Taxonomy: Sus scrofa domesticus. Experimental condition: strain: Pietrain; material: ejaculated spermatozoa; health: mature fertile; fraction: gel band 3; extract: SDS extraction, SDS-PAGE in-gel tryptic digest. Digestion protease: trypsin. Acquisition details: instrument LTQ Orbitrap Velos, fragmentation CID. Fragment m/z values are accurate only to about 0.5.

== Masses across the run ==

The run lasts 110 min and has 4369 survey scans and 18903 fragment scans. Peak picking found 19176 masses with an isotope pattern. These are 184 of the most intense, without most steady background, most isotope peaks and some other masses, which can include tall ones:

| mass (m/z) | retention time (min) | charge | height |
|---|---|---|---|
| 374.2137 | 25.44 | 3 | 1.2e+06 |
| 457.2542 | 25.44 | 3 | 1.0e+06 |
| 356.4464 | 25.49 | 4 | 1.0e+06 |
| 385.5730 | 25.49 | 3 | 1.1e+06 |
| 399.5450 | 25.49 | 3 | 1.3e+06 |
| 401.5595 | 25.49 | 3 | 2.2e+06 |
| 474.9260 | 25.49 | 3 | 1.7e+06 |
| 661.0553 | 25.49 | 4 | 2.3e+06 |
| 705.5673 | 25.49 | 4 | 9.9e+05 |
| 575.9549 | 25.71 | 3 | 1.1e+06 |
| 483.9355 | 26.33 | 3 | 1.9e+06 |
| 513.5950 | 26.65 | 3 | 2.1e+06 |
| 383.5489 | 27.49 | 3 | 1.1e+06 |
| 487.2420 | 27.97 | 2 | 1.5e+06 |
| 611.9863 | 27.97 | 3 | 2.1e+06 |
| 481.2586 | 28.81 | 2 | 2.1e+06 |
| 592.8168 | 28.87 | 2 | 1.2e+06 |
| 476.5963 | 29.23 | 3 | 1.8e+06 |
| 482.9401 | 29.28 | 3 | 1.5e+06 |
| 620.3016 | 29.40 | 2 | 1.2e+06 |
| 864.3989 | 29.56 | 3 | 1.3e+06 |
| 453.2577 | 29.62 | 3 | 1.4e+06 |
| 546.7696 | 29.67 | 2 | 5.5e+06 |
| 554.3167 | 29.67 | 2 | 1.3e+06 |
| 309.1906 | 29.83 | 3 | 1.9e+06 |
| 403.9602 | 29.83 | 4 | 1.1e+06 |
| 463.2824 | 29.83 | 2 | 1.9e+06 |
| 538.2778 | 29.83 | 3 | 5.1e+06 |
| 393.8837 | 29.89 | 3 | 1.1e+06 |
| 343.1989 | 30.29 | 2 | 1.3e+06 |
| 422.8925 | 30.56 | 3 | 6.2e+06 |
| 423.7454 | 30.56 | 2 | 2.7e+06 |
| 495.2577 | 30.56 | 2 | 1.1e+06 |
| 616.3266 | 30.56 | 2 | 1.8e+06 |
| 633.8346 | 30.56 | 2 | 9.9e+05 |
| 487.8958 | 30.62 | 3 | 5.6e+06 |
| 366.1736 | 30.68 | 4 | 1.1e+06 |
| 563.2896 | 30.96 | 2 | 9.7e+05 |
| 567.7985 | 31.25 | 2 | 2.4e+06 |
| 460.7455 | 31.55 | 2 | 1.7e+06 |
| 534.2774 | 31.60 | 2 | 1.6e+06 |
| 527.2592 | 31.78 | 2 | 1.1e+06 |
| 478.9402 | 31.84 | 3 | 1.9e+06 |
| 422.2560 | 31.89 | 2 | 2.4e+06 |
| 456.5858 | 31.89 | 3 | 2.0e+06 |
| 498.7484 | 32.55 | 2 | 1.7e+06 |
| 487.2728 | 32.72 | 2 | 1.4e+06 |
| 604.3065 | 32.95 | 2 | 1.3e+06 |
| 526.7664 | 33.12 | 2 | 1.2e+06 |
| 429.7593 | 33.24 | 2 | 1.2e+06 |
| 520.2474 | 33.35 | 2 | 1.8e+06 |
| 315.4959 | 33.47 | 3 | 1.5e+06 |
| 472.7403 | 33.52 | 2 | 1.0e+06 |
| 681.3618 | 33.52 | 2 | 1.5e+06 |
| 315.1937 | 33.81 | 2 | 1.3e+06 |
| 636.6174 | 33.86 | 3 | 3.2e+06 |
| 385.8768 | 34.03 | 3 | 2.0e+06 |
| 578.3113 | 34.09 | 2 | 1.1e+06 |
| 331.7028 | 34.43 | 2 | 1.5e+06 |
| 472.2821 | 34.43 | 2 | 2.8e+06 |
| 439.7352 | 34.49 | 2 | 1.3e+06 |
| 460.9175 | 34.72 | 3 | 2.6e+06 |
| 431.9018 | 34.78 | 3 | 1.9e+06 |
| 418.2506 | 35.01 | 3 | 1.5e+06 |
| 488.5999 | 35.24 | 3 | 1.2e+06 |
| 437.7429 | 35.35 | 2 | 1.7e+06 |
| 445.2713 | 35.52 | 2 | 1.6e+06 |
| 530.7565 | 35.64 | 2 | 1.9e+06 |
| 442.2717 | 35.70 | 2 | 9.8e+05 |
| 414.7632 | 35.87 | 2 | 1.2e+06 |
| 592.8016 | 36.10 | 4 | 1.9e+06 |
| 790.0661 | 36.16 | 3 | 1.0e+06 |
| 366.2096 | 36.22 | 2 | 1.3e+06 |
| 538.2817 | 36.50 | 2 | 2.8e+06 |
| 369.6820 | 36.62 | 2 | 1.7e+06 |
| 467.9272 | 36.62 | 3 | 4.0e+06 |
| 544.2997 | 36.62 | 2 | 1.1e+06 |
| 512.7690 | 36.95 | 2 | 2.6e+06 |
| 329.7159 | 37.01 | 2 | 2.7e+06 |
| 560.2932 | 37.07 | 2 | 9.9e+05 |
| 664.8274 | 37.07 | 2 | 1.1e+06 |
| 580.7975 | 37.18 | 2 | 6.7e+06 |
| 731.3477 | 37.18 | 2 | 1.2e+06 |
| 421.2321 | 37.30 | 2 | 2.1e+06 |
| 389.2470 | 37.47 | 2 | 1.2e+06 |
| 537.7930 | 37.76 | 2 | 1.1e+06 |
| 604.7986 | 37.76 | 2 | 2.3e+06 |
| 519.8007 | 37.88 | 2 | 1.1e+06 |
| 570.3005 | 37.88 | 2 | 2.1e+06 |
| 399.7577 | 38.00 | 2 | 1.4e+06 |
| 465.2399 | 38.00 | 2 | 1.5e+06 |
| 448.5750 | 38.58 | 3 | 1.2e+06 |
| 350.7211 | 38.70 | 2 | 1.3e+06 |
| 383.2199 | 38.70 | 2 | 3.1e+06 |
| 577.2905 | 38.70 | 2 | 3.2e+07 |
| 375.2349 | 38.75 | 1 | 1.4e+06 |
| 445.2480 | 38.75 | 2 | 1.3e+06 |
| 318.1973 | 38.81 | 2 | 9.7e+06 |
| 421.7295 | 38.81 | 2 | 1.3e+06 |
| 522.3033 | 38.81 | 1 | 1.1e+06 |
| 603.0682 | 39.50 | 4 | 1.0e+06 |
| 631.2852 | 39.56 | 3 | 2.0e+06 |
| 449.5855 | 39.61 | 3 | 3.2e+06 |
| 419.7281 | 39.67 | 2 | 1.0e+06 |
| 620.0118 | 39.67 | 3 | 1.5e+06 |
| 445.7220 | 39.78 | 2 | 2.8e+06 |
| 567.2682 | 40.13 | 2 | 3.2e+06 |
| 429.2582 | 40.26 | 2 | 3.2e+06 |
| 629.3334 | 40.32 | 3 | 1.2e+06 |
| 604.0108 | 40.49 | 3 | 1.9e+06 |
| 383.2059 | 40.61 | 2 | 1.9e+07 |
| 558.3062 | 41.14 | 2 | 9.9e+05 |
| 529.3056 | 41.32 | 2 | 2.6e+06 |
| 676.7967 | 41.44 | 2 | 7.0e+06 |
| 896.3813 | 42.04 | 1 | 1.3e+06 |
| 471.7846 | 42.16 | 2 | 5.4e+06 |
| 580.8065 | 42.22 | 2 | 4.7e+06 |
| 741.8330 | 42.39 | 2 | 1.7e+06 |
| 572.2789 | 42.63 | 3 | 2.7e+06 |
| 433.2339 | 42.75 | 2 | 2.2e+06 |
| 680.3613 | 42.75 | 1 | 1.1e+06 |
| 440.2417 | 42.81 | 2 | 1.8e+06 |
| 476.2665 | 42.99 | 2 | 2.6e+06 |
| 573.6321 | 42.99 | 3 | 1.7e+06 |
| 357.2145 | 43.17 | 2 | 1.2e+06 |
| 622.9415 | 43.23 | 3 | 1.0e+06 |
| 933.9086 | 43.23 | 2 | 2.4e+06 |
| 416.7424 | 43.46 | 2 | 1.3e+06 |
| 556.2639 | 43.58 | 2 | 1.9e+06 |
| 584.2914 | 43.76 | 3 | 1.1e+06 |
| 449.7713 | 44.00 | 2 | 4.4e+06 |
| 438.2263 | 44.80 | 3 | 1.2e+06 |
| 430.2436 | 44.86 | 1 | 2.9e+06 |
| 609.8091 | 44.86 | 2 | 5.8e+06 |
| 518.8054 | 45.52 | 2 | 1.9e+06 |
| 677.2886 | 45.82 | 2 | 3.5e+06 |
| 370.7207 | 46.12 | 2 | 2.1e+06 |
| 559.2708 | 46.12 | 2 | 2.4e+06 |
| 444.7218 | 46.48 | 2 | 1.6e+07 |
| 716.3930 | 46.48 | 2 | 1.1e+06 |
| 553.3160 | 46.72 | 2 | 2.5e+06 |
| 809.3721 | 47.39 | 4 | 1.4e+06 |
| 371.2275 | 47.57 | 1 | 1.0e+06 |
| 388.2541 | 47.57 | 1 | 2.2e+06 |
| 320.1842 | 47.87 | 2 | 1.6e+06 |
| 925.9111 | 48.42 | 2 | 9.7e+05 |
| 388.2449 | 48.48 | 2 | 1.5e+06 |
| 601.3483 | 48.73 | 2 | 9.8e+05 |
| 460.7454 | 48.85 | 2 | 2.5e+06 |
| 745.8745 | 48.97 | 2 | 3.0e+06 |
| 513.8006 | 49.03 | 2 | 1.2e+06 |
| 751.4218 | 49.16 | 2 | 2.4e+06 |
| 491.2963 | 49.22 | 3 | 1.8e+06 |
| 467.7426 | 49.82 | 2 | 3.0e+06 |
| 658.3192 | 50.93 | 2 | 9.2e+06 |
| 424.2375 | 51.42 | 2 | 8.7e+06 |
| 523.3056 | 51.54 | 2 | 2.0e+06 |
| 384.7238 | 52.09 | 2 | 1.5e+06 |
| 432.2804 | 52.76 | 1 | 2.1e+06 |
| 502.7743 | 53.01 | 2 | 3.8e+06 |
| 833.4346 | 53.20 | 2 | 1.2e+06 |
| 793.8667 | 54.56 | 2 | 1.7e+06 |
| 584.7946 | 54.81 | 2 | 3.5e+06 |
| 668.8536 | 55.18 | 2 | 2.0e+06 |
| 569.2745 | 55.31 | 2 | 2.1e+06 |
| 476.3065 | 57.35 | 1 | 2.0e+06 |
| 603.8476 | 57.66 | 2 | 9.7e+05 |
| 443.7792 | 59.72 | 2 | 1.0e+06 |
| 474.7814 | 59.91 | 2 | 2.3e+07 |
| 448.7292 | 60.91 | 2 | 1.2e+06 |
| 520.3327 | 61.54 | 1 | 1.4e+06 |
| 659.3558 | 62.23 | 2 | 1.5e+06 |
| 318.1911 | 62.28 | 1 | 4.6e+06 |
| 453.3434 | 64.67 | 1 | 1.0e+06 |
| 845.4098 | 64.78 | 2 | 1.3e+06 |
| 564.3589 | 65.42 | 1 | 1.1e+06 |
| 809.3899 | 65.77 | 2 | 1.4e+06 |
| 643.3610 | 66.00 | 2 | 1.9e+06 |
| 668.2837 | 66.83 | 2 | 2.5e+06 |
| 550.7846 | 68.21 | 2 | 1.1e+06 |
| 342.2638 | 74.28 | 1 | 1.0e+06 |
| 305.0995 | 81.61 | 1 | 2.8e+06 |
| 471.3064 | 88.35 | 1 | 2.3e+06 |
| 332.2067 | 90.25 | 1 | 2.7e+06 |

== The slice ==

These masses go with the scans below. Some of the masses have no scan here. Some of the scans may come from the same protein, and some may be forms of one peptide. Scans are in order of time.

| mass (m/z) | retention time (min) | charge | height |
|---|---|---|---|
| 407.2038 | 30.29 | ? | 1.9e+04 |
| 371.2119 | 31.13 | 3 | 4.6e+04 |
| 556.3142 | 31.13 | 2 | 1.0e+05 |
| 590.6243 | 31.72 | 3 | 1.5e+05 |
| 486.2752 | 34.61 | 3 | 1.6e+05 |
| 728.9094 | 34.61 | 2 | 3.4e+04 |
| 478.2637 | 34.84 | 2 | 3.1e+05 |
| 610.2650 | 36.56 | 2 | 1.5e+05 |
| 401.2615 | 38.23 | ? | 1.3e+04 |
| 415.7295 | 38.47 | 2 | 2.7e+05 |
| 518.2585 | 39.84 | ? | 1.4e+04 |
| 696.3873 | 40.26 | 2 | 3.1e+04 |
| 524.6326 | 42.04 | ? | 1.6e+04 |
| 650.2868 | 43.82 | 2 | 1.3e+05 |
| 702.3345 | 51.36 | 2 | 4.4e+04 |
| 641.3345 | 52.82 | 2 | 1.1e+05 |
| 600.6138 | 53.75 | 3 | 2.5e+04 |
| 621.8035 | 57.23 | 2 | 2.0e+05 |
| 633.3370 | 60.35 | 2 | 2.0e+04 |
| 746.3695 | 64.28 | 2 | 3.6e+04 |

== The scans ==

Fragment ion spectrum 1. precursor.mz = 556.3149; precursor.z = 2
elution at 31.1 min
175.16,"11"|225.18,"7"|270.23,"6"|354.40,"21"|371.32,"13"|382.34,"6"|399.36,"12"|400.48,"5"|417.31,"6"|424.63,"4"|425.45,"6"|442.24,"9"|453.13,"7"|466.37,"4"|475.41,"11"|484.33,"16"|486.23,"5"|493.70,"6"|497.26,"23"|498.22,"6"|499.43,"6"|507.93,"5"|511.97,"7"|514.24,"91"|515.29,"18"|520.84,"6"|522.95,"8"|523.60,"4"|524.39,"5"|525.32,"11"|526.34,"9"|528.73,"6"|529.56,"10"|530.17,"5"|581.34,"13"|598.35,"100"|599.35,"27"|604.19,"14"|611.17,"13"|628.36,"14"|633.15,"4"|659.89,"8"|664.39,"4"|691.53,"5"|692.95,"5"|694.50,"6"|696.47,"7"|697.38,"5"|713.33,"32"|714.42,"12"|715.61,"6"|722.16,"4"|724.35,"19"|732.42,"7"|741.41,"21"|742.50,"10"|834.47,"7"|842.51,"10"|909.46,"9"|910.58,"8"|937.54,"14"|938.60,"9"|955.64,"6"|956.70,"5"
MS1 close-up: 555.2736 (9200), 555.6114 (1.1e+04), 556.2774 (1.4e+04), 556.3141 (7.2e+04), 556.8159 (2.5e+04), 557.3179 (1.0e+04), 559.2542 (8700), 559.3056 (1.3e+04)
Fragment assignments: y1 = 175.16, y4 = 484.33, y5 = 598.35, y6 = 713.33, y7 = 842.51, y8 = 955.64, b2 = 270.23, b3 = 399.36, b4 = 514.24, b5 = 628.36, b6 = 741.41, b8 = 937.54, y4-H2O = 466.37, y5-NH3 = 581.34, y6-NH3 = 696.47, b3-NH3 = 382.34, b4-NH3 = 497.26, b6-NH3 = 724.35, y3 or a3 = 371.32, b4-NH3 M+1 = 498.22, b4 M+1 = 515.29, y5 M+1 = 599.35, y6 M+1 = 714.42, b6 M+1 = 742.50, b8 M+1 = 938.60
Potential peptides:
1) RLEDNLPVR [99%]
Source protein: WD repeat domain 64 (A0A4X1TGH0)

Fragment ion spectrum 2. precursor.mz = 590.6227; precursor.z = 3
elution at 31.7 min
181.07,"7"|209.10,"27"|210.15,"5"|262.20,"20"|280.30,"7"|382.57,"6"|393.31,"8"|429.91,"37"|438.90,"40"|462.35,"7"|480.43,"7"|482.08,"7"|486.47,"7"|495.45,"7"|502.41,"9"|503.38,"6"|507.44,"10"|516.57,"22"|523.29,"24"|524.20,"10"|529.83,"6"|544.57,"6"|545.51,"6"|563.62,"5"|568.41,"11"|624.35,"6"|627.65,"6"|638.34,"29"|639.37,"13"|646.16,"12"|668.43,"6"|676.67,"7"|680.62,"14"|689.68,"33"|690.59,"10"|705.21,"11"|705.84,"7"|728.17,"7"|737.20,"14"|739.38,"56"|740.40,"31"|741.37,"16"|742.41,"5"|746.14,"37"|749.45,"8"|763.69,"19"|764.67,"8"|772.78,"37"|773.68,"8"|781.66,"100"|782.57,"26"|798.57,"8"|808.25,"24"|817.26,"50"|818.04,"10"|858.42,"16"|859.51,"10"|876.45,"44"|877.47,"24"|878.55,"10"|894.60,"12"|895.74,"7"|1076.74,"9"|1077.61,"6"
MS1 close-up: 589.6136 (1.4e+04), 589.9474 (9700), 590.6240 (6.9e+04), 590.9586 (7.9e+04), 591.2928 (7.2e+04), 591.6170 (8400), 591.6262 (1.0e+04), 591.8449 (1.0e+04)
Fragment assignments: y4 = 523.29, y5 = 638.34, y6 = 739.38, y7 = 876.45, y8 2+ = 495.45, y11 2+ = 646.16, y12 2+ = 689.68, y13 2+ = 746.14, y14 2+ = 781.66, y15 2+ = 817.26, b2 = 209.10, b3 = 280.30, b4 = 393.31, b5 = 480.43, b9 = 894.60, b10 2+ = 516.57, b12 2+ = 624.35, b15 2+ = 798.57, y7-H2O = 858.42, y8-H2O 2+ = 486.47, y9-H2O 2+ = 529.83, y12-H2O 2+ = 680.62, b5-H2O = 462.35, b10-H2O 2+ = 507.44, b3-H2O or y4 2+ = 262.20, y7 2+ or b9-H2O 2+ = 438.90, y4 M+1 = 524.20, y5 M+1 = 639.37, y6 M+1 = 740.40, y7-H2O M+1 = 859.51, y7 M+1 = 877.47, b9 M+1 = 895.74
Potential peptides:
1) HAAISLTSLHTDSC[Carbamidomethyl]TR [99%]
Source protein: WD repeat domain 64 (A0A4X1TGH0)

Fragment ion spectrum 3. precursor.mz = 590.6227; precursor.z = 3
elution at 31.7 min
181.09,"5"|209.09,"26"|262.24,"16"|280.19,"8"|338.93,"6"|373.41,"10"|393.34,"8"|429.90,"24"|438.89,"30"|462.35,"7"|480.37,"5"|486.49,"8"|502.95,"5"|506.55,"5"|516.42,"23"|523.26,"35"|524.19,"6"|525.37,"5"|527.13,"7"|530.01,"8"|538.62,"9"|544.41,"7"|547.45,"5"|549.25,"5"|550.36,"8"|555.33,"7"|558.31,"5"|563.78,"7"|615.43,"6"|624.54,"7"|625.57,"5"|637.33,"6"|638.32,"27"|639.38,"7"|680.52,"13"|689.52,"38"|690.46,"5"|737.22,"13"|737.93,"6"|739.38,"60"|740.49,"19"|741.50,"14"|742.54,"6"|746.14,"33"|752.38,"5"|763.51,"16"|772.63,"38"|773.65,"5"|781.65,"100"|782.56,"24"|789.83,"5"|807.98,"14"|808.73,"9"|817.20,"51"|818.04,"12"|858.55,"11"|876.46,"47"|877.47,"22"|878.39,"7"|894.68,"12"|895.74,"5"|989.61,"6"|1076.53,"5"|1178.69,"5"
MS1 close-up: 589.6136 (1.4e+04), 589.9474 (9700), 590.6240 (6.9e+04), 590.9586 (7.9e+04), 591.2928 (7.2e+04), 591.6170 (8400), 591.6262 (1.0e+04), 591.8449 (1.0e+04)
Same precursor as scan 2 and at about the same time. Recurring here: that scan's y4, y5, y6, y7, y12 2+, y13 2+, y14 2+ and y15 2+.
Fragment assignments: y4 = 523.26, y5 = 638.32, y6 = 739.38, y7 = 876.46, y8 = 989.61, y9 = 1076.53, y9 2+ = 538.62, y12 2+ = 689.52, y13 2+ = 746.14, y14 2+ = 781.65, y15 2+ = 817.20, b2 = 209.09, b3 = 280.19, b4 = 393.34, b5 = 480.37, b9 = 894.68, b10 2+ = 516.42, b12 2+ = 624.54, y12-H2O 2+ = 680.52, y14-H2O 2+ = 772.63, y15-H2O 2+ = 807.98, b5-H2O = 462.35, b8-H2O = 763.51, b12-H2O 2+ = 615.43, a2 = 181.09, b3-H2O or y4 2+ = 262.24, y7 2+ or b9-H2O 2+ = 438.89, y4 M+1 = 524.19, y5 M+1 = 639.38, y6 M+1 = 740.49, y7 M+1 = 877.47, b9 M+1 = 895.74
Potential peptides:
1) HAAISLTSLHTDSC[Carbamidomethyl]TR [99%]
Source protein: WD repeat domain 64 (A0A4X1TGH0)

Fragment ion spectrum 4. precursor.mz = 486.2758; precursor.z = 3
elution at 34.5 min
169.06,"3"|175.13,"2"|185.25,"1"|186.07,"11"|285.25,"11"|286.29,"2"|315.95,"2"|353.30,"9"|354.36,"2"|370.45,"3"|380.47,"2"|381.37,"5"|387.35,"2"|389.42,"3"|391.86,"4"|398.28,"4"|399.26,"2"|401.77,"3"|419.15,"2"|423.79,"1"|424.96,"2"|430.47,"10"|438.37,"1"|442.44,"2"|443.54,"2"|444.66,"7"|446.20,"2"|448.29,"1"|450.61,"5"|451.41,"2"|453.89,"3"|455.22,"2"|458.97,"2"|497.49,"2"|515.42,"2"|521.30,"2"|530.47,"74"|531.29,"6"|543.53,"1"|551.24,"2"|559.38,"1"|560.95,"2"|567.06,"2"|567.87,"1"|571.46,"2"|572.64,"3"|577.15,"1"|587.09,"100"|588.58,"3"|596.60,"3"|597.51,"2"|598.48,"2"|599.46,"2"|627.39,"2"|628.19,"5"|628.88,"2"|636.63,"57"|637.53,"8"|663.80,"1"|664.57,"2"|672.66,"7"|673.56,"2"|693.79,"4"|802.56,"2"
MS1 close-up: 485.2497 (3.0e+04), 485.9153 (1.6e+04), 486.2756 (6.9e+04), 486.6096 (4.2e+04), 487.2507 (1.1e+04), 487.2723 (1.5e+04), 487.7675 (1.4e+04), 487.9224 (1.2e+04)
Fragment assignments: y3 = 387.35, y7 = 802.56, y7 2+ = 401.77, y8 2+ = 430.47, y10 2+ = 530.47, y11 2+ = 587.09, y12 2+ = 636.63, b2 = 186.07, b3 = 285.25, b4 = 398.28, b6 = 598.48, b2-NH3 = 169.06
Potential peptides:
1) ANVIVTGGDDKVLR [99%]
Source protein: WD repeat domain 64 (A0A4X1TGH0)

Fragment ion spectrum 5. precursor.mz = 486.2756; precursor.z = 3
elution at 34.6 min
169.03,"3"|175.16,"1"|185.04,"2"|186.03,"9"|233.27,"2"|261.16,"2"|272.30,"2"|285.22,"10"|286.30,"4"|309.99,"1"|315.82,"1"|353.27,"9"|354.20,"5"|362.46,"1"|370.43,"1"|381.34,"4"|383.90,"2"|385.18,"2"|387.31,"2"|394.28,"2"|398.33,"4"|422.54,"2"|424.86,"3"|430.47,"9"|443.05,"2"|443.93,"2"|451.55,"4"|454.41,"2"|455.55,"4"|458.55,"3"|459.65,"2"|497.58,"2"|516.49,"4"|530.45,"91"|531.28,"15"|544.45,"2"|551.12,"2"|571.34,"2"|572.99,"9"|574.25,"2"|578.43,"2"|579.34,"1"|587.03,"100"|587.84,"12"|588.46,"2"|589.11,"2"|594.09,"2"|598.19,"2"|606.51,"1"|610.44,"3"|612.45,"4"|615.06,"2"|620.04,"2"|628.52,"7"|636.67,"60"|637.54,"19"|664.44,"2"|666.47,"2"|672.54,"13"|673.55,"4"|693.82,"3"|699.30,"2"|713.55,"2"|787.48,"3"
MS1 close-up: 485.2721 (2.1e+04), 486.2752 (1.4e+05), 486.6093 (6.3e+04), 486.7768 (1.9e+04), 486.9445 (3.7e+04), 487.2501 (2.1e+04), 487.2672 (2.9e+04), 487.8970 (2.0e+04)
The same precursor as scan 4 and at about the same time. Shared peaks include scan 4's b2, b3, b4, y3, y8 2+, y10 2+, y11 2+ and y12 2+.
Fragment assignments: y3 = 387.31, y8 2+ = 430.47, y10 2+ = 530.45, y11 2+ = 587.03, y12 2+ = 636.67, b2 = 186.03, b3 = 285.22, b4 = 398.33, y5-H2O = 612.45, b4-NH3 = 381.34
Potential peptides:
1) ANVIVTGGDDKVLR [99%]
Source protein: WD repeat domain 64 (A0A4X1TGH0)

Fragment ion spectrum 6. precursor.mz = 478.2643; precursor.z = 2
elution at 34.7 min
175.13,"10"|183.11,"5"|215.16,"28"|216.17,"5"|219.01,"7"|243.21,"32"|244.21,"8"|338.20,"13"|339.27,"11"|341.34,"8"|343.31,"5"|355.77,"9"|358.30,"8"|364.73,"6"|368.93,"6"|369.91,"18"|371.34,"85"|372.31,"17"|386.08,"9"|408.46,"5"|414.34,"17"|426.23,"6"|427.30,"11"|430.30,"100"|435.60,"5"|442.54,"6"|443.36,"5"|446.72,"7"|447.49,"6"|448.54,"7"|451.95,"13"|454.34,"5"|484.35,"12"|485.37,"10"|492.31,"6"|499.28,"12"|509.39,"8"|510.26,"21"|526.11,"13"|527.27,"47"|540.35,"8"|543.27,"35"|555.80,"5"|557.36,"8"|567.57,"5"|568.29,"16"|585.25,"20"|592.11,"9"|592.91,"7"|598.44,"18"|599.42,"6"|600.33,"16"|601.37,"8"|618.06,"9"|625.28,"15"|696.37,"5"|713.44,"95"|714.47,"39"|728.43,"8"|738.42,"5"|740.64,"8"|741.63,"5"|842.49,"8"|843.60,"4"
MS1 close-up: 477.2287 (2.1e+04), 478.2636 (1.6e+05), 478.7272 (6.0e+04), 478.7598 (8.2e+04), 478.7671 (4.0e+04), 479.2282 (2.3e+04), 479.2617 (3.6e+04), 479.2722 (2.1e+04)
Against scan 1, this peptide measures about 156.10 Da lighter. Recurring here: scan 1's y1, y4, y5, y6 and y7. Shifted by that mass: scan 1's b3 to 243.21 (b2 here), b4 to 358.30 (b3 here), b6 to 585.25 (b5 here).
Fragment assignments: y1 = 175.13, y3 = 371.34, y4 = 484.35, y5 = 598.44, y6 = 713.44, y7 = 842.49, b2 = 243.21, b3 = 358.30, b5 = 585.25, y6-NH3 = 696.37, b4-H2O = 454.34, b5-NH3 = 568.29, a2 = 215.16, a5 = 557.36, y3 M+1 = 372.31, y5 M+1 = 599.42, y6 M+1 = 714.47, y7 M+1 = 843.60
Potential peptides:
1) LEDNLPVR [99%]
Source protein: WD repeat domain 64 (A0A4X1TGH0)

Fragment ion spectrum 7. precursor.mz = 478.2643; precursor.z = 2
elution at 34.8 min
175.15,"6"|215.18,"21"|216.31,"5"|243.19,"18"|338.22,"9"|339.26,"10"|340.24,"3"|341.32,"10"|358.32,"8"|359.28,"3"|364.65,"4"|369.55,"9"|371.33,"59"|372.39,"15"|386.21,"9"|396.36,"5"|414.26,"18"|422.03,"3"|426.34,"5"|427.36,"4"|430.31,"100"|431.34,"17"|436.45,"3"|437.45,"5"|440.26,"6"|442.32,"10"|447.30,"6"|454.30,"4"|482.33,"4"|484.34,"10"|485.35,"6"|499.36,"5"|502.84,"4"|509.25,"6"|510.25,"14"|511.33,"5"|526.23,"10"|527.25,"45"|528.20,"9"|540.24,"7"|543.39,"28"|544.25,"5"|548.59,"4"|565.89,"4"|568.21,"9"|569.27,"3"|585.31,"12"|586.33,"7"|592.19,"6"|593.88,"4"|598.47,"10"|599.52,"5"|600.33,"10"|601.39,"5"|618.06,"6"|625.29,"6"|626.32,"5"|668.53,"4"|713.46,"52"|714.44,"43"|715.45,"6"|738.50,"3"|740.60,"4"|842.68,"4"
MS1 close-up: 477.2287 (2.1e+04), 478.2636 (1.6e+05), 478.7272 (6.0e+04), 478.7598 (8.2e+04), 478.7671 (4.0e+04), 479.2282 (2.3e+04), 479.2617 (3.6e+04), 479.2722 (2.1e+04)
Same precursor as scan 6 and at about the same time. Recurring here: that scan's b2, b3, b5, y1, y3, y4, y5 and y6.
Fragment assignments: y1 = 175.15, y3 = 371.33, y4 = 484.34, y5 = 598.47, y6 = 713.46, b2 = 243.19, b3 = 358.32, b5 = 585.31, b4-H2O = 454.30, b5-NH3 = 568.21, a2 = 215.18, y3 M+1 = 372.39, b5-NH3 M+1 = 569.27, y5 M+1 = 599.52
Potential peptides:
1) LEDNLPVR [99%]
Source protein: WD repeat domain 64 (A0A4X1TGH0)

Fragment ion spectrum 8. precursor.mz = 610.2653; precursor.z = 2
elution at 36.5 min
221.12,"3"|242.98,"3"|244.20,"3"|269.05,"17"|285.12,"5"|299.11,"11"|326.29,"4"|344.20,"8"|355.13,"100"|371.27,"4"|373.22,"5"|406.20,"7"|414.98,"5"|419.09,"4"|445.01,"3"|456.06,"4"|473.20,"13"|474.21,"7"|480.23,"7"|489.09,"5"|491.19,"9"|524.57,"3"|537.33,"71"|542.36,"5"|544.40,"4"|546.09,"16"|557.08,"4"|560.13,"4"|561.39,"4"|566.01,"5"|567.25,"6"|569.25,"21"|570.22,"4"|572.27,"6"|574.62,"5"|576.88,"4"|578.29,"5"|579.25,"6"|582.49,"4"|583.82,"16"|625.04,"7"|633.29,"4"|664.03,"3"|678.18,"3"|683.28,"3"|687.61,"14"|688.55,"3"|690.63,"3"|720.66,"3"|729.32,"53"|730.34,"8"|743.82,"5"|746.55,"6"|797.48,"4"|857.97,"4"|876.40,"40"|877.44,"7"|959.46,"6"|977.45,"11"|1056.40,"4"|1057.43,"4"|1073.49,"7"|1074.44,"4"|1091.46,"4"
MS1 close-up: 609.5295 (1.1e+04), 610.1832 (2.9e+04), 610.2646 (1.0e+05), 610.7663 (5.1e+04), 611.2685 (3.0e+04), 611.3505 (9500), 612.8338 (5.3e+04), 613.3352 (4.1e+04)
Fragment assignments: y3 = 406.20, y4 = 569.25, y5 = 729.32, y6 = 876.40, y7 = 977.45, y8 = 1091.46, y8 2+ = 546.09, b4 = 344.20, b5 = 491.19, y7-H2O = 959.46, y8-H2O 2+ = 537.33, b5-H2O = 473.20, b6-H2O = 633.29, b9-NH3 = 1056.40, y4 M+1 = 570.22, y5 M+1 = 730.34, y6 M+1 = 877.44
Potential peptides:
1) GANTFC[Carbamidomethyl]YC[Carbamidomethyl]VK [99%]
Source protein: WD repeat domain 64 (A0A4X1TGH0)

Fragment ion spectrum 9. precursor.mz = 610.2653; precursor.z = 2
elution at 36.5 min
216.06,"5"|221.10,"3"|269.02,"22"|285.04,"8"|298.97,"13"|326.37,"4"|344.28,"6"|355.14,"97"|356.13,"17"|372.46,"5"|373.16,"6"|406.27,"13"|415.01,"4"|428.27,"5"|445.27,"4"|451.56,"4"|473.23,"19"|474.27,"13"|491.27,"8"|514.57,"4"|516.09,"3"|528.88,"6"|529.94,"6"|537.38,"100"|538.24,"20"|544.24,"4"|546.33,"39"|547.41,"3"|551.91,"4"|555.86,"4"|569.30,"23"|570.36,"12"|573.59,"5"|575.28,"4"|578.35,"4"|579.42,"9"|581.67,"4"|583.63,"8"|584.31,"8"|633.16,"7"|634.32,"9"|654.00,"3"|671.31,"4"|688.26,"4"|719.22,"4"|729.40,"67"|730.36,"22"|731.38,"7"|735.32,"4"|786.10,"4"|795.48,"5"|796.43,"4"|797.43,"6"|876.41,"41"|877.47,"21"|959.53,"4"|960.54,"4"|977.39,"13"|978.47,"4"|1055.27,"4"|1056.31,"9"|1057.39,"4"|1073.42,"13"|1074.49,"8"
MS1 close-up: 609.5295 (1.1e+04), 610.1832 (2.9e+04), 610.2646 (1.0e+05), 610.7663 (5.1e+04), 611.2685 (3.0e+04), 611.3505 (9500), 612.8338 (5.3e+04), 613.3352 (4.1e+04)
The same precursor as scan 8 and at about the same time. Shared peaks include that scan's b4, b5, y3, y4, y5, y6, y7 and y8 2+.
Fragment assignments: y3 = 406.27, y4 = 569.30, y5 = 729.40, y6 = 876.41, y7 = 977.39, y8 2+ = 546.33, b4 = 344.28, b5 = 491.27, b9 = 1073.42, y7-H2O = 959.53, y8-H2O 2+ = 537.38, b5-H2O = 473.23, b6-NH3 = 634.32, y5 M+1 = 730.36, y6 M+1 = 877.47, y7 M+1 = 978.47
Potential peptides:
1) GANTFC[Carbamidomethyl]YC[Carbamidomethyl]VK [99%]
Source protein: WD repeat domain 64 (A0A4X1TGH0)

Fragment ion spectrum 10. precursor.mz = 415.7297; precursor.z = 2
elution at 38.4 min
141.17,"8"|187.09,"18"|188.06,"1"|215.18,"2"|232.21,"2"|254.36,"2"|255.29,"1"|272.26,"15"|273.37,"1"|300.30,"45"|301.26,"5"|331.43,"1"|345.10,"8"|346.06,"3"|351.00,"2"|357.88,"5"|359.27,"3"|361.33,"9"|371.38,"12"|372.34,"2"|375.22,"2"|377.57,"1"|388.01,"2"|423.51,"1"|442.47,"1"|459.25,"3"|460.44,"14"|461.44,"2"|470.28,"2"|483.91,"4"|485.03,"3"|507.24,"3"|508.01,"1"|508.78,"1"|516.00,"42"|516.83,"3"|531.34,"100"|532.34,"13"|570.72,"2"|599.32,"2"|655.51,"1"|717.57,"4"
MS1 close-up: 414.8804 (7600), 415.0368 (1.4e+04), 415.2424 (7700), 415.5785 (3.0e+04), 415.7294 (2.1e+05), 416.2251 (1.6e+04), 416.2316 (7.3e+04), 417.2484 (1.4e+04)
Fragment assignments: y3 = 361.33, y4 = 460.44, y5 = 531.34, y6 = 717.57, y6 2+ = 359.27, b2 = 300.30, b3 = 371.38, b4 = 470.28, a2 = 272.26, b3 M+1 = 372.34, y4 M+1 = 461.44, y5 M+1 = 532.34
Potential peptides:
1) LWAVEGR [99%]
Source protein: WD repeat domain 64 (A0A4X1TGH0)

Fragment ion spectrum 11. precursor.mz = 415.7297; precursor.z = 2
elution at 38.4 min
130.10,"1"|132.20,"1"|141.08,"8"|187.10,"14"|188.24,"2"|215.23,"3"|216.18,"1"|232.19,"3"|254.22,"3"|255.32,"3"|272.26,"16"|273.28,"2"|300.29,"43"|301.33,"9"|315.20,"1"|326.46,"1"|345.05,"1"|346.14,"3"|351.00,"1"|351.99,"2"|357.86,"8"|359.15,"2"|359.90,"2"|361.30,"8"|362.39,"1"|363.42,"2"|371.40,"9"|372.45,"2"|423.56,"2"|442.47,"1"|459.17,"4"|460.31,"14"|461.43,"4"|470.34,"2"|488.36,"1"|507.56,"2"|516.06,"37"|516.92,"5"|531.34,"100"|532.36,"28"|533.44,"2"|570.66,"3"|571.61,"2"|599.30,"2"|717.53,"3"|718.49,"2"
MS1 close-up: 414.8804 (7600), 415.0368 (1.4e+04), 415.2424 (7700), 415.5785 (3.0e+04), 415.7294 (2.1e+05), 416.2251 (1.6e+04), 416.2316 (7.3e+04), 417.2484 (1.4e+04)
Same precursor as scan 10 and at about the same time. Shared peaks include scan 10's b2, b3, y3, y4, y5 and y6.
Fragment assignments: y2 = 232.19, y3 = 361.30, y4 = 460.31, y5 = 531.34, y6 = 717.53, b2 = 300.29, b3 = 371.40, y2-NH3 = 215.23, a2 = 272.26, y3 M+1 = 362.39, b3 M+1 = 372.45, y4 M+1 = 461.43, y5 M+1 = 532.36
Potential peptides:
1) LWAVEGR [99%]
Source protein: WD repeat domain 64 (A0A4X1TGH0)

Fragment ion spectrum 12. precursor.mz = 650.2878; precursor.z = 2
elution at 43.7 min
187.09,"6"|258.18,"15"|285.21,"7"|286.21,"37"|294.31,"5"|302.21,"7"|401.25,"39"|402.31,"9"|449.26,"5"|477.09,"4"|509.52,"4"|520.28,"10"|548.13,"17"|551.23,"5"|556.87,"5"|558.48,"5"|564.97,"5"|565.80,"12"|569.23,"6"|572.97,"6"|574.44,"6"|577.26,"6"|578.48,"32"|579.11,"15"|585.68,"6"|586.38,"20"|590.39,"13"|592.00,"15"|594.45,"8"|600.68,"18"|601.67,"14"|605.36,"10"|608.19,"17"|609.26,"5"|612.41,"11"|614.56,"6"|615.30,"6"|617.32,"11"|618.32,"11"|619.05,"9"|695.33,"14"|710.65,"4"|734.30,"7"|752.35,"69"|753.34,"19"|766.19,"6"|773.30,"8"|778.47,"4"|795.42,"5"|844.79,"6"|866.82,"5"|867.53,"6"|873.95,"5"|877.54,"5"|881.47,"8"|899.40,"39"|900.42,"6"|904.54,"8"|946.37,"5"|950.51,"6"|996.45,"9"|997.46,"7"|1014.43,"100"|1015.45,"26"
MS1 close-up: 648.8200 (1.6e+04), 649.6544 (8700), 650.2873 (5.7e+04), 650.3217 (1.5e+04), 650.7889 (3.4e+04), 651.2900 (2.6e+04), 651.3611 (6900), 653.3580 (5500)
Fragment assignments: y2 = 294.31, y4 = 551.23, y5 = 608.19, y6 = 695.33, y7 = 752.35, y8 = 899.40, y9 = 1014.43, y10 2+ = 600.68, b2 = 286.21, b3 = 401.25, b4 = 548.13, b5 = 605.36, b8 = 877.54, y7-H2O = 734.30, y8-H2O = 881.47, y9-H2O = 996.45, y10-H2O 2+ = 592.00, a2 = 258.18, a4 = 520.28, a5 = 577.26, b3 M+1 = 402.31, y5 M+1 = 609.26, y7 M+1 = 753.34, y8 M+1 = 900.42, y9 M+1 = 1015.45
Potential peptides:
1) VWDFGSGQEM[Oxidation]K [99%]
Source protein: WD repeat domain 64 (A0A4X1TGH0)

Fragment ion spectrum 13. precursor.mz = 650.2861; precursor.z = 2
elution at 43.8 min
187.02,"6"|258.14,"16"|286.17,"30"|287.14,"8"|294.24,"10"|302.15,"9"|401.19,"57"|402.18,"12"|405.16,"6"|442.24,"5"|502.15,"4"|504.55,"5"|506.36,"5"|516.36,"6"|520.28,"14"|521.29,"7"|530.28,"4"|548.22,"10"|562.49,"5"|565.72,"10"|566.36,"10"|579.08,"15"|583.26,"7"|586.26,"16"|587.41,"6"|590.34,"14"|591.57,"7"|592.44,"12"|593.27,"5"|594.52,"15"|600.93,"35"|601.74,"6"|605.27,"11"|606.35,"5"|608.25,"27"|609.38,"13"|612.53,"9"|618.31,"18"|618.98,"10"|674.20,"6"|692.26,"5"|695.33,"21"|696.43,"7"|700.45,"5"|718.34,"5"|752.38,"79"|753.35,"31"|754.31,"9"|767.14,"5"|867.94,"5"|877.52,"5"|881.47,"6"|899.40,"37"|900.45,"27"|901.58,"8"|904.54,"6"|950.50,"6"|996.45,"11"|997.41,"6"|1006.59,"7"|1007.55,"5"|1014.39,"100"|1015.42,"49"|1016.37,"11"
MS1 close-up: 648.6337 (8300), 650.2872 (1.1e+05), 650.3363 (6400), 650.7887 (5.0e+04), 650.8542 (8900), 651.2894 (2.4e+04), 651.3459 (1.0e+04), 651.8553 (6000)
The same precursor as scan 12 and at about the same time. The peaks in common include that scan's b8, y2, y5, y6, y7, y8, y9 and y10 2+.
Fragment assignments: y2 = 294.24, y5 = 608.25, y6 = 695.33, y7 = 752.38, y8 = 899.40, y9 = 1014.39, y10 2+ = 600.93, b2 = 286.17, b3 = 401.19, b4 = 548.22, b5 = 605.27, b6 = 692.26, b8 = 877.52, y3-H2O = 405.16, y5-H2O = 590.34, y8-H2O = 881.47, y9-H2O = 996.45, b4-H2O = 530.28, a2 = 258.14, a4 = 520.28, b3 M+1 = 402.18, b5 M+1 = 606.35, y5 M+1 = 609.38, y6 M+1 = 696.43, y7 M+1 = 753.35, y8 M+1 = 900.45, y9 M+1 = 1015.42
Potential peptides:
1) VWDFGSGQEM[Oxidation]K [99%]
Source protein: WD repeat domain 64 (A0A4X1TGH0)

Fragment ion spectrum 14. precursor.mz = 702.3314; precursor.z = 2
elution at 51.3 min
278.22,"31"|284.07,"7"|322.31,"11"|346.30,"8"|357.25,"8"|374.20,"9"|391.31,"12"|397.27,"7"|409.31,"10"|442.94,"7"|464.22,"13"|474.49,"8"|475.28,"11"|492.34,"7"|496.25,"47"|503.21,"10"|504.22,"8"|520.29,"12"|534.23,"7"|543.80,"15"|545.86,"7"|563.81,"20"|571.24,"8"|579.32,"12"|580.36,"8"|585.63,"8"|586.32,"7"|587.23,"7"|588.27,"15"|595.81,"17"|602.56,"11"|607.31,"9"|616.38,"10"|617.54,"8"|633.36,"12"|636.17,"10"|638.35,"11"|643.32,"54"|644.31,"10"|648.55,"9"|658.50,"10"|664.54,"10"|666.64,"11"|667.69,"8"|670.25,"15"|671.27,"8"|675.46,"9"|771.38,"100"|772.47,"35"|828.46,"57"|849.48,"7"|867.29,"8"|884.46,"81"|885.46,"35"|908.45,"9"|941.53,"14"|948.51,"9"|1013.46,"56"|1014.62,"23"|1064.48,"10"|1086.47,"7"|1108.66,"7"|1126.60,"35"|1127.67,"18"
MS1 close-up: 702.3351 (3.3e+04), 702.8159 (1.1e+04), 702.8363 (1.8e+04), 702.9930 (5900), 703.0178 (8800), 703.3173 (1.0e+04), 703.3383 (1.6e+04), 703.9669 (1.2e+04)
Fragment assignments: y3 = 409.31, y4 = 496.25, y5 = 643.32, y6 = 771.38, y7 = 884.46, y7 2+ = 442.94, y8 = 1013.46, y9 = 1126.60, y9 2+ = 563.81, b2 = 278.22, b3 = 391.31, b4 = 520.29, b5 = 633.36, b7 = 908.45, y9-H2O = 1108.66, b3-NH3 = 374.20, b4-NH3 = 503.21, b5-NH3 = 616.38, b9-H2O = 1064.48, a4 = 492.34, y2 or y5 2+ = 322.31, y5 M+1 = 644.31, y6 M+1 = 772.47, y7 M+1 = 885.46, y8 M+1 = 1014.62, y9 M+1 = 1127.67
Potential peptides:
1) YNLELQM[Oxidation]SSFR [99%]
Source protein: WD repeat domain 64 (A0A4X1TGH0)

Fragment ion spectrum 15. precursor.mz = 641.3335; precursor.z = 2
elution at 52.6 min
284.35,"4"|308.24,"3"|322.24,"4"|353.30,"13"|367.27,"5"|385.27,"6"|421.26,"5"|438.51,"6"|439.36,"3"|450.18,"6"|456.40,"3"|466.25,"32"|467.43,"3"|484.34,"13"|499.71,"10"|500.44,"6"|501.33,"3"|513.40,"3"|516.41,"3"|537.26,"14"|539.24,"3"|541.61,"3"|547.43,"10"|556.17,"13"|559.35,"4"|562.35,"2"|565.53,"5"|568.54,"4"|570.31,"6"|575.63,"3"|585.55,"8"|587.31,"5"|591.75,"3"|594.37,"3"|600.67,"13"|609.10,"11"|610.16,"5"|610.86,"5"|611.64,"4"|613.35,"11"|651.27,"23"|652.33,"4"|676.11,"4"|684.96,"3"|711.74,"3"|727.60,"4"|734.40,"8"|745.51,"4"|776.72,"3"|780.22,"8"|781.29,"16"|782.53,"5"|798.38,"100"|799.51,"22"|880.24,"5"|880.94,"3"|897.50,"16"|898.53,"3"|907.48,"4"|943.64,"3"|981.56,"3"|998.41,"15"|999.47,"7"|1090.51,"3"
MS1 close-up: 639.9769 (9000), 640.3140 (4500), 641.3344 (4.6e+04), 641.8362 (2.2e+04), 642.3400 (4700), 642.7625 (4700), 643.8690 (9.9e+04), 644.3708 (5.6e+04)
Fragment assignments: y2 = 322.24, y3 = 450.18, y4 = 537.26, y5 = 651.27, y6 = 798.38, y7 = 897.50, y8 = 998.41, y8 2+ = 499.71, y9 2+ = 556.17, b3 = 284.35, b4 = 385.27, b5 = 484.34, b7 = 745.51, y6-NH3 = 781.29, y8-NH3 = 981.56, y9-H2O 2+ = 547.43, b4-H2O = 367.27, b5-H2O = 466.25, b6-H2O = 613.35, b10-NH3 = 1090.51, b5-H2O M+1 = 467.43, y5 M+1 = 652.33, y6 M+1 = 799.51, y7 M+1 = 898.53, y8 M+1 = 999.47
Potential peptides:
1) GLITVFNSQM[Oxidation]R [99%]
Source protein: a variant or close relative of WD repeat domain 64 (A0A4X1TGH0)

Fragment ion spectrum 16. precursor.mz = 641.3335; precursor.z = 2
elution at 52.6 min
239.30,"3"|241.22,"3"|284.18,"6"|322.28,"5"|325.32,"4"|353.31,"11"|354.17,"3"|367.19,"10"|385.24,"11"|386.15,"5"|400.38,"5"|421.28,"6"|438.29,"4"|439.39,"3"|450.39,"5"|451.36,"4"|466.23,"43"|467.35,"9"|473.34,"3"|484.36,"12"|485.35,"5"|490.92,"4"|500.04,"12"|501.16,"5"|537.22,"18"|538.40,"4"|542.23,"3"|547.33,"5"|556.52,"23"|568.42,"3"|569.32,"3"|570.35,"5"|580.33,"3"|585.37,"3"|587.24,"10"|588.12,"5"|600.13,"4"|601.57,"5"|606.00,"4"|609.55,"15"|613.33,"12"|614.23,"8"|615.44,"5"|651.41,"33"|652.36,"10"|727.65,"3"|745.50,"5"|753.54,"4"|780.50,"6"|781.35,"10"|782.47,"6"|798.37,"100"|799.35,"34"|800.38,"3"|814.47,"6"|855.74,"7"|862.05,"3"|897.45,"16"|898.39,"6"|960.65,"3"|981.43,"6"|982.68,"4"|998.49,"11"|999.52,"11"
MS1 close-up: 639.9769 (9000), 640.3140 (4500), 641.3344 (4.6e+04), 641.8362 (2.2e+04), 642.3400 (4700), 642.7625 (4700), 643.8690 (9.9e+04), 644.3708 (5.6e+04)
Same precursor as scan 15 and at about the same time. The peaks in common include scan 15's y2, y4, y5, y6, y7, y8, y8 2+ and y9 2+.
Fragment assignments: y2 = 322.28, y4 = 537.22, y5 = 651.41, y6 = 798.37, y7 = 897.45, y8 = 998.49, y8 2+ = 500.04, y9 2+ = 556.52, b3 = 284.18, b4 = 385.24, b5 = 484.36, b7 = 745.50, b9 = 960.65, y6-NH3 = 781.35, y8-NH3 = 981.43, b4-H2O = 367.19, b5-H2O = 466.23, b8-H2O = 814.47, b5-H2O M+1 = 467.35, b5 M+1 = 485.35, y4 M+1 = 538.40, y5 M+1 = 652.36, y6-NH3 M+1 = 782.47, y6 M+1 = 799.35, y7 M+1 = 898.39
Potential peptides:
1) GLITVFNSQM[Oxidation]R [99%]
Source protein: a variant or close relative of WD repeat domain 64 (A0A4X1TGH0)

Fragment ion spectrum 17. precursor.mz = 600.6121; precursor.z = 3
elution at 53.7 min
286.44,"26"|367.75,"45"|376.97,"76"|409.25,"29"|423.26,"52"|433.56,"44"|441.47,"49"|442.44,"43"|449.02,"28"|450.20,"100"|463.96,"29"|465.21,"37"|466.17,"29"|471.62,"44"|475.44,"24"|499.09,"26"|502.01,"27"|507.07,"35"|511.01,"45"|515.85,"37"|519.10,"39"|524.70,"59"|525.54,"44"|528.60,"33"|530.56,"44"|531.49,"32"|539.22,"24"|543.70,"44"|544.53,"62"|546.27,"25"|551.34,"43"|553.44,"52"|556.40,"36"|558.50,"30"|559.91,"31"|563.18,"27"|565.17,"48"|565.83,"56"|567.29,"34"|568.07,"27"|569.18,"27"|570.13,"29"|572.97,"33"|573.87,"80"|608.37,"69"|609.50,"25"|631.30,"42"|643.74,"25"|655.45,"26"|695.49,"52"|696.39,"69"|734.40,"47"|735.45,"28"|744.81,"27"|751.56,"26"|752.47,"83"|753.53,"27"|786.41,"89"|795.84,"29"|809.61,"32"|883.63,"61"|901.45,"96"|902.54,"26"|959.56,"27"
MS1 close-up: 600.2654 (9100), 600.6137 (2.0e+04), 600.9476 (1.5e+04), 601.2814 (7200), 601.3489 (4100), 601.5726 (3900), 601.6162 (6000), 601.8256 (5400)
Relative to scan 12, this peptide measures about 500.25 Da heavier. Recurring here: that scan's y4, y5, y6 and y7. Shifted by that mass: scan 12's b2 to 786.41 (b7 here), b3 to 901.45 (b8 here).
Fragment assignments: y3 = 423.26, y4 = 551.34, y5 = 608.37, y6 = 695.49, y7 = 752.47, y8 2+ = 450.20, b7 = 786.41, b8 = 901.45, b9 2+ = 524.70, b10 2+ = 553.44, y5 M+1 = 609.50, y7 M+1 = 753.53, b8 M+1 = 902.54
Potential peptides:
1) N[Deamidated]GTVKVWDFGSGQEM[Oxidation]K [95%]
Source protein: WD repeat domain 64 (A0A4X1TGH0)

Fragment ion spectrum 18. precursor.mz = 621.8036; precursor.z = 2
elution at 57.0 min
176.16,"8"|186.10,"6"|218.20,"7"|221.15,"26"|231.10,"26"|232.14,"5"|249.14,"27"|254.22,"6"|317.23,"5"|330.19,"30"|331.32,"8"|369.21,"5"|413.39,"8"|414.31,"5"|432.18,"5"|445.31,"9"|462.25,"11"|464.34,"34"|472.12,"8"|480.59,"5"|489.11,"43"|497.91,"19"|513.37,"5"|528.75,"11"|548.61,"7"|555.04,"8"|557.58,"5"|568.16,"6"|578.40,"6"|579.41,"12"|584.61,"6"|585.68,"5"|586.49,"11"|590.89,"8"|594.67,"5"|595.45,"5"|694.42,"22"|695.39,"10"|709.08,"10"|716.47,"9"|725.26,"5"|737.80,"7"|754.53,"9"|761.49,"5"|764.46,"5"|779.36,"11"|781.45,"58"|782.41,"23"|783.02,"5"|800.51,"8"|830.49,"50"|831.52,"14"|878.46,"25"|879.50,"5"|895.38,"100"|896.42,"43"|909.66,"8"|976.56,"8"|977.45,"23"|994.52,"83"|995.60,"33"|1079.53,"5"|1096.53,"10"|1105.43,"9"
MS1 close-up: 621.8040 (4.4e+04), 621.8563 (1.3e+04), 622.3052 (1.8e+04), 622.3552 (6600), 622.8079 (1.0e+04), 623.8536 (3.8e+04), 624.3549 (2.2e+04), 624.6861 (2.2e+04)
Fragment assignments: y3 = 317.23, y4 = 464.34, y5 = 579.41, y6 = 694.42, y7 = 781.45, y8 = 895.38, y9 = 994.52, y9 2+ = 497.91, b2 = 249.14, b4 = 462.25, b7 = 779.36, b10 = 1096.53, y7-NH3 = 764.46, y8-NH3 = 878.46, y9-H2O = 976.56, y9-NH3 = 977.45, b2-H2O = 231.10, b3-H2O = 330.19, b4-NH3 = 445.31, b7-H2O = 761.49, b10-NH3 = 1079.53, a2 = 221.15, y6 M+1 = 695.39, y7 M+1 = 782.41, y8-NH3 M+1 = 879.50, y8 M+1 = 896.42, y9 M+1 = 995.60
Potential peptides:
1) FTVNSDDFGLK [99%]
Source protein: WD repeat domain 64 (A0A4X1TGH0)

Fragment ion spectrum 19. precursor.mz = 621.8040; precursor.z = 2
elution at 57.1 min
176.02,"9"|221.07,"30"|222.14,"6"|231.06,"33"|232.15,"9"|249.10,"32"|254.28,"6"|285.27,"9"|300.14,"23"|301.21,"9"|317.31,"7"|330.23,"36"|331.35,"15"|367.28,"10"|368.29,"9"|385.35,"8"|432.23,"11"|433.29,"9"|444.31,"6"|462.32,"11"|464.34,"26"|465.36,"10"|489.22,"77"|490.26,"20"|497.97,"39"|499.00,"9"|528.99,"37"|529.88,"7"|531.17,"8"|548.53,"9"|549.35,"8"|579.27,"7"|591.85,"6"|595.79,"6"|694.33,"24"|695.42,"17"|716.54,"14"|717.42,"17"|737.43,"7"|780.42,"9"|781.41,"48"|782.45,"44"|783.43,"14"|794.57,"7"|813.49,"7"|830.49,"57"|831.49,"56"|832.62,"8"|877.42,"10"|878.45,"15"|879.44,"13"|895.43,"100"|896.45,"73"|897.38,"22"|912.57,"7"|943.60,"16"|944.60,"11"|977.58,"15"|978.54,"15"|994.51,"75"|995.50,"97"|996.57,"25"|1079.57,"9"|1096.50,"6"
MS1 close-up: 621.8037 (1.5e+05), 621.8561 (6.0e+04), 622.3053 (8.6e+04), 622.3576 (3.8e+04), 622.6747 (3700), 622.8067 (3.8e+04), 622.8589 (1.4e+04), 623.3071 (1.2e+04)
Same precursor as scan 18 and at about the same time. The peaks in common include scan 18's y3, y4, y5, y6, y7, y8, y9 and y9 2+.
Fragment assignments: y3 = 317.31, y4 = 464.34, y5 = 579.27, y6 = 694.33, y7 = 781.41, y8 = 895.43, y9 = 994.51, y9 2+ = 497.97, y10 2+ = 548.53, b2 = 249.10, b4 = 462.32, b10 = 1096.50, y3-NH3 = 300.14, y8-H2O = 877.42, y8-NH3 = 878.45, b2-H2O = 231.06, b3-H2O = 330.23, b4-H2O = 444.31, b5-H2O = 531.17, b10-NH3 = 1079.57, a2 = 221.07, y4 M+1 = 465.36, y8 M+1 = 896.45
Potential peptides:
1) FTVNSDDFGLK [99%]
Source protein: WD repeat domain 64 (A0A4X1TGH0)

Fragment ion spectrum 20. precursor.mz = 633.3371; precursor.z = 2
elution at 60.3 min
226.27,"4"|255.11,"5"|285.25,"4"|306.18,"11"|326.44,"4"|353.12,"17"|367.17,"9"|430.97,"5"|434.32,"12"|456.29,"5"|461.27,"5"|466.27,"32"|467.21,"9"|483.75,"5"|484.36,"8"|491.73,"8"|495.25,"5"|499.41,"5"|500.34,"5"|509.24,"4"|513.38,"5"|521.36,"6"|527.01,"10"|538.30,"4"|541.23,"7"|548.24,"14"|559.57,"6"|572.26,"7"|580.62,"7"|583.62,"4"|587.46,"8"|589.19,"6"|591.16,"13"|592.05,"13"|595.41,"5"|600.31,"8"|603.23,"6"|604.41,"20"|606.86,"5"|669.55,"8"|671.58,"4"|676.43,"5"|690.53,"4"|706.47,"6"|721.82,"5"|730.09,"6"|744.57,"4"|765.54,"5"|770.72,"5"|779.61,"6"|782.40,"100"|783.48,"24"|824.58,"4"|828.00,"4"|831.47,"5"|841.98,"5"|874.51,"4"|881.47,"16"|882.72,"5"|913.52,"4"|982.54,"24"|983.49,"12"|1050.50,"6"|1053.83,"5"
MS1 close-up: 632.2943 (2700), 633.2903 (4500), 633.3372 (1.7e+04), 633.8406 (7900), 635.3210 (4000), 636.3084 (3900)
Compared with scan 15, the neutral mass is about 15.99 Da lighter. Recurring here: scan 15's b5. Moved by the same mass: that scan's y2 to 306.18, y3 to 434.32, y4 to 521.36, y6 to 782.40, y7 to 881.47.
Fragment assignments: y2 = 306.18, y3 = 434.32, y4 = 521.36, y6 = 782.40, y7 = 881.47, y8 = 982.54, y8 2+ = 491.73, y9 2+ = 548.24, b5 = 484.36, b4-H2O = 367.17, b5-H2O = 466.27, b5-H2O M+1 = 467.21, y6 M+1 = 783.48, y8 M+1 = 983.49
Potential peptides:
1) GLITVFNSQMR [99%]
Source protein: a variant or close relative of WD repeat domain 64 (A0A4X1TGH0)

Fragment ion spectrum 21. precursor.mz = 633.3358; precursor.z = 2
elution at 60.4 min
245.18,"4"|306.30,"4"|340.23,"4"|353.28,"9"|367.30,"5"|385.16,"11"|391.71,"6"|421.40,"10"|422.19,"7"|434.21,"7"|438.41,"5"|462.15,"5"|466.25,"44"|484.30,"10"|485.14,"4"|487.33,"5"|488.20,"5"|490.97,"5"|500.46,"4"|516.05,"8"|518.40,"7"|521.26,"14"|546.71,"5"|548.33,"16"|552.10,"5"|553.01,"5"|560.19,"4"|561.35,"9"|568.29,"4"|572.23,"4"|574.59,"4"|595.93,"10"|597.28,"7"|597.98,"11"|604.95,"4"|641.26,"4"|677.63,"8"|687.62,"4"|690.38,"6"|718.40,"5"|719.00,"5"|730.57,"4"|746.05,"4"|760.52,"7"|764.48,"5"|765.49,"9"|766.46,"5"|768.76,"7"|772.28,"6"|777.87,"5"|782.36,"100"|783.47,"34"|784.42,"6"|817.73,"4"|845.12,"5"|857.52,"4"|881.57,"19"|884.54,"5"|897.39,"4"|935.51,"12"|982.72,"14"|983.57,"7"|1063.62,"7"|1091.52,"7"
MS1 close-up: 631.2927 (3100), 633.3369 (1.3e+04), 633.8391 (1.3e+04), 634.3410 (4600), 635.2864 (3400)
Same precursor as scan 20 and at about the same time. Recurring here: scan 20's b5, y2, y3, y4, y6, y7 and y9 2+.
Fragment assignments: y2 = 306.30, y3 = 434.21, y4 = 521.26, y6 = 782.36, y6 2+ = 391.71, y7 = 881.57, y9 2+ = 548.33, b4 = 385.16, b5 = 484.30, b10 = 1091.52, y10-H2O 2+ = 595.93, b4-H2O = 367.30, b5-H2O = 466.25, b5 M+1 = 485.14, y6 M+1 = 783.47
Potential peptides:
1) GLITVFNSQMR [99%]
Source protein: a variant or close relative of WD repeat domain 64 (A0A4X1TGH0)

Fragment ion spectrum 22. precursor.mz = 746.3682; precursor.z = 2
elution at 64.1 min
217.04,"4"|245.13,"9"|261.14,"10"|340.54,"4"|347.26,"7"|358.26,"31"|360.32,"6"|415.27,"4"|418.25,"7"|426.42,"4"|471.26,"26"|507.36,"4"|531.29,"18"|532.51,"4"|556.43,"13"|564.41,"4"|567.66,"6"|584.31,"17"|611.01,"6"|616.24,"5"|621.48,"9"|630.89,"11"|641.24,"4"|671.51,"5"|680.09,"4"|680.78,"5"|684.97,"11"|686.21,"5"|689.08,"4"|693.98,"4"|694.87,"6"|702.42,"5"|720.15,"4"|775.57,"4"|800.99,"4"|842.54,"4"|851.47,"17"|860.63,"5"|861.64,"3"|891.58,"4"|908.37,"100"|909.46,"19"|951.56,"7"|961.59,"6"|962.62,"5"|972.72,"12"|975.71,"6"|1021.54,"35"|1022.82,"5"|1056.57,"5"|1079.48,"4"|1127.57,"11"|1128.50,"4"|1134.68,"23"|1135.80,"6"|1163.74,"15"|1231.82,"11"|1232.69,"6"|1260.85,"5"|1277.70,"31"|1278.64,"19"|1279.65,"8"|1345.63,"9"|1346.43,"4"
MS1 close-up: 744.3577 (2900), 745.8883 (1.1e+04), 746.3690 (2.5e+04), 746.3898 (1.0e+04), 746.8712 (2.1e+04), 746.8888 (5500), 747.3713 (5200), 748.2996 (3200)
Fragment assignments: y2 = 261.14, y3 = 360.32, y4 = 507.36, y5 = 564.41, y6 = 621.48, y8 = 851.47, y8 2+ = 426.42, y9 = 908.37, y10 = 1021.54, y11 = 1134.68, y13 2+ = 689.08, b2 = 245.13, b3 = 358.26, b4 = 471.26, b5 = 584.31, b6 = 641.24, b12 = 1231.82, b13 = 1345.63, y9-NH3 = 891.58, a2 = 217.04, a5 = 556.43, y9 M+1 = 909.46, y11 M+1 = 1135.80, b12 M+1 = 1232.69
Potential peptides:
1) DEILLGDDGGFVNK [99%]
Source protein: WD repeat domain 64 (A0A4X1TGH0)

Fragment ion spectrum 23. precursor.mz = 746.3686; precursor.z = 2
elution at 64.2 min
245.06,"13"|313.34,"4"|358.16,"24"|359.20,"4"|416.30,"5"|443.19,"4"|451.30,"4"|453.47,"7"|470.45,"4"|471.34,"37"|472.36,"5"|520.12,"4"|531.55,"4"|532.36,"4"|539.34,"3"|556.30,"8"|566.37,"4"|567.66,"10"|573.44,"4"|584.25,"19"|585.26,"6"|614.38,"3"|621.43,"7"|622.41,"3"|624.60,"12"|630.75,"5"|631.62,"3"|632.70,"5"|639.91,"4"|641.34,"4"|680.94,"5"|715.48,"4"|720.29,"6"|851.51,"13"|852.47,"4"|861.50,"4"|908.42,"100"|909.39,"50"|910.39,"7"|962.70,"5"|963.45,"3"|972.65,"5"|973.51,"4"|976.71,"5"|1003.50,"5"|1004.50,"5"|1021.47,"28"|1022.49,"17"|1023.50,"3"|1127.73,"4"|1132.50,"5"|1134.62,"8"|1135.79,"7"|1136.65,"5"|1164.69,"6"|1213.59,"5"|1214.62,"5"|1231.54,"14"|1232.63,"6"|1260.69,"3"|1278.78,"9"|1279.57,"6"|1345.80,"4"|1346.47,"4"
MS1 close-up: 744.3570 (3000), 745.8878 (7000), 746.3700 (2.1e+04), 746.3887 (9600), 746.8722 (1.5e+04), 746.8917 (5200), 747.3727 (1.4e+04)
The same precursor as scan 22 and at about the same time. Recurring here: scan 22's b5, b6, b12, y6, y8, y9, y10 and y11.
Fragment assignments: y6 = 621.43, y8 = 851.51, y9 = 908.42, y10 = 1021.47, y11 = 1134.62, y11 2+ = 567.66, y12 2+ = 624.60, b2 = 245.06, b3 = 358.16, b4 = 471.34, b5 = 584.25, b6 = 641.34, b11 = 1132.50, b12 = 1231.54, y10-H2O = 1003.50, y10-NH3 = 1004.50, b5-H2O = 566.37, b12-H2O = 1213.59, a4 = 443.19, a5 = 556.30, b3 M+1 = 359.20, b4 M+1 = 472.36, b5 M+1 = 585.26, y6 M+1 = 622.41, y8 M+1 = 852.47, y9 M+1 = 909.39, y10 M+1 = 1022.49, y11 M+1 = 1135.79, b12 M+1 = 1232.63
Potential peptides:
1) DEILLGDDGGFVNK [99%]
Source protein: WD repeat domain 64 (A0A4X1TGH0)

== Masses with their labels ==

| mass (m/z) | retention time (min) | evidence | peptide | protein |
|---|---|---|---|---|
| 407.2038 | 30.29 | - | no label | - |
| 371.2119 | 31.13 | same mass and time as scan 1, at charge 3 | RLEDNLPVR | WD repeat domain 64 (A0A4X1TGH0) |
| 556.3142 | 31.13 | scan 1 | RLEDNLPVR | WD repeat domain 64 (A0A4X1TGH0) |
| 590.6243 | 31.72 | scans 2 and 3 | HAAISLTSLHTDSC[Carbamidomethyl]TR | WD repeat domain 64 (A0A4X1TGH0) |
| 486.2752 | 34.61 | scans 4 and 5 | ANVIVTGGDDKVLR | WD repeat domain 64 (A0A4X1TGH0) |
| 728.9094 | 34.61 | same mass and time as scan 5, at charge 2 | ANVIVTGGDDKVLR | WD repeat domain 64 (A0A4X1TGH0) |
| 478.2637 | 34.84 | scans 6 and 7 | LEDNLPVR | WD repeat domain 64 (A0A4X1TGH0) |
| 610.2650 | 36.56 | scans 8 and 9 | GANTFC[Carbamidomethyl]YC[Carbamidomethyl]VK | WD repeat domain 64 (A0A4X1TGH0) |
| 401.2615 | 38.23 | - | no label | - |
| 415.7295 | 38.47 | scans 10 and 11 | LWAVEGR | WD repeat domain 64 (A0A4X1TGH0) |
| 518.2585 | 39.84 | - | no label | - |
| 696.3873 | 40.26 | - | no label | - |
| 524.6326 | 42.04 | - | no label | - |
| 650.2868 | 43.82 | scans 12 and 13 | VWDFGSGQEM[Oxidation]K | WD repeat domain 64 (A0A4X1TGH0) |
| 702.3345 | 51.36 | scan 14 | YNLELQM[Oxidation]SSFR | WD repeat domain 64 (A0A4X1TGH0) |
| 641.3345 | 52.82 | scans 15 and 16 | GLITVFNSQM[Oxidation]R | a variant or close relative of WD repeat domain 64 (A0A4X1TGH0) |
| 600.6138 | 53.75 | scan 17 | N[Deamidated]GTVKVWDFGSGQEM[Oxidation]K | WD repeat domain 64 (A0A4X1TGH0) |
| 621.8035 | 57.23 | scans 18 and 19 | FTVNSDDFGLK | WD repeat domain 64 (A0A4X1TGH0) |
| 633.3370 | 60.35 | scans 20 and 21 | GLITVFNSQMR | a variant or close relative of WD repeat domain 64 (A0A4X1TGH0) |
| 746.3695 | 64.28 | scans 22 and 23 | DEILLGDDGGFVNK | WD repeat domain 64 (A0A4X1TGH0) |

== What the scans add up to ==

- Scans 1, 2, 3, 4, 5, 6, 7, 8, 9, 10, 11, 12, 13, 14, 15, 16, 17, 18, 19, 20, 21, 22 and 23: 12 peptides of WD repeat domain 64 (A0A4X1TGH0) or of its close relatives.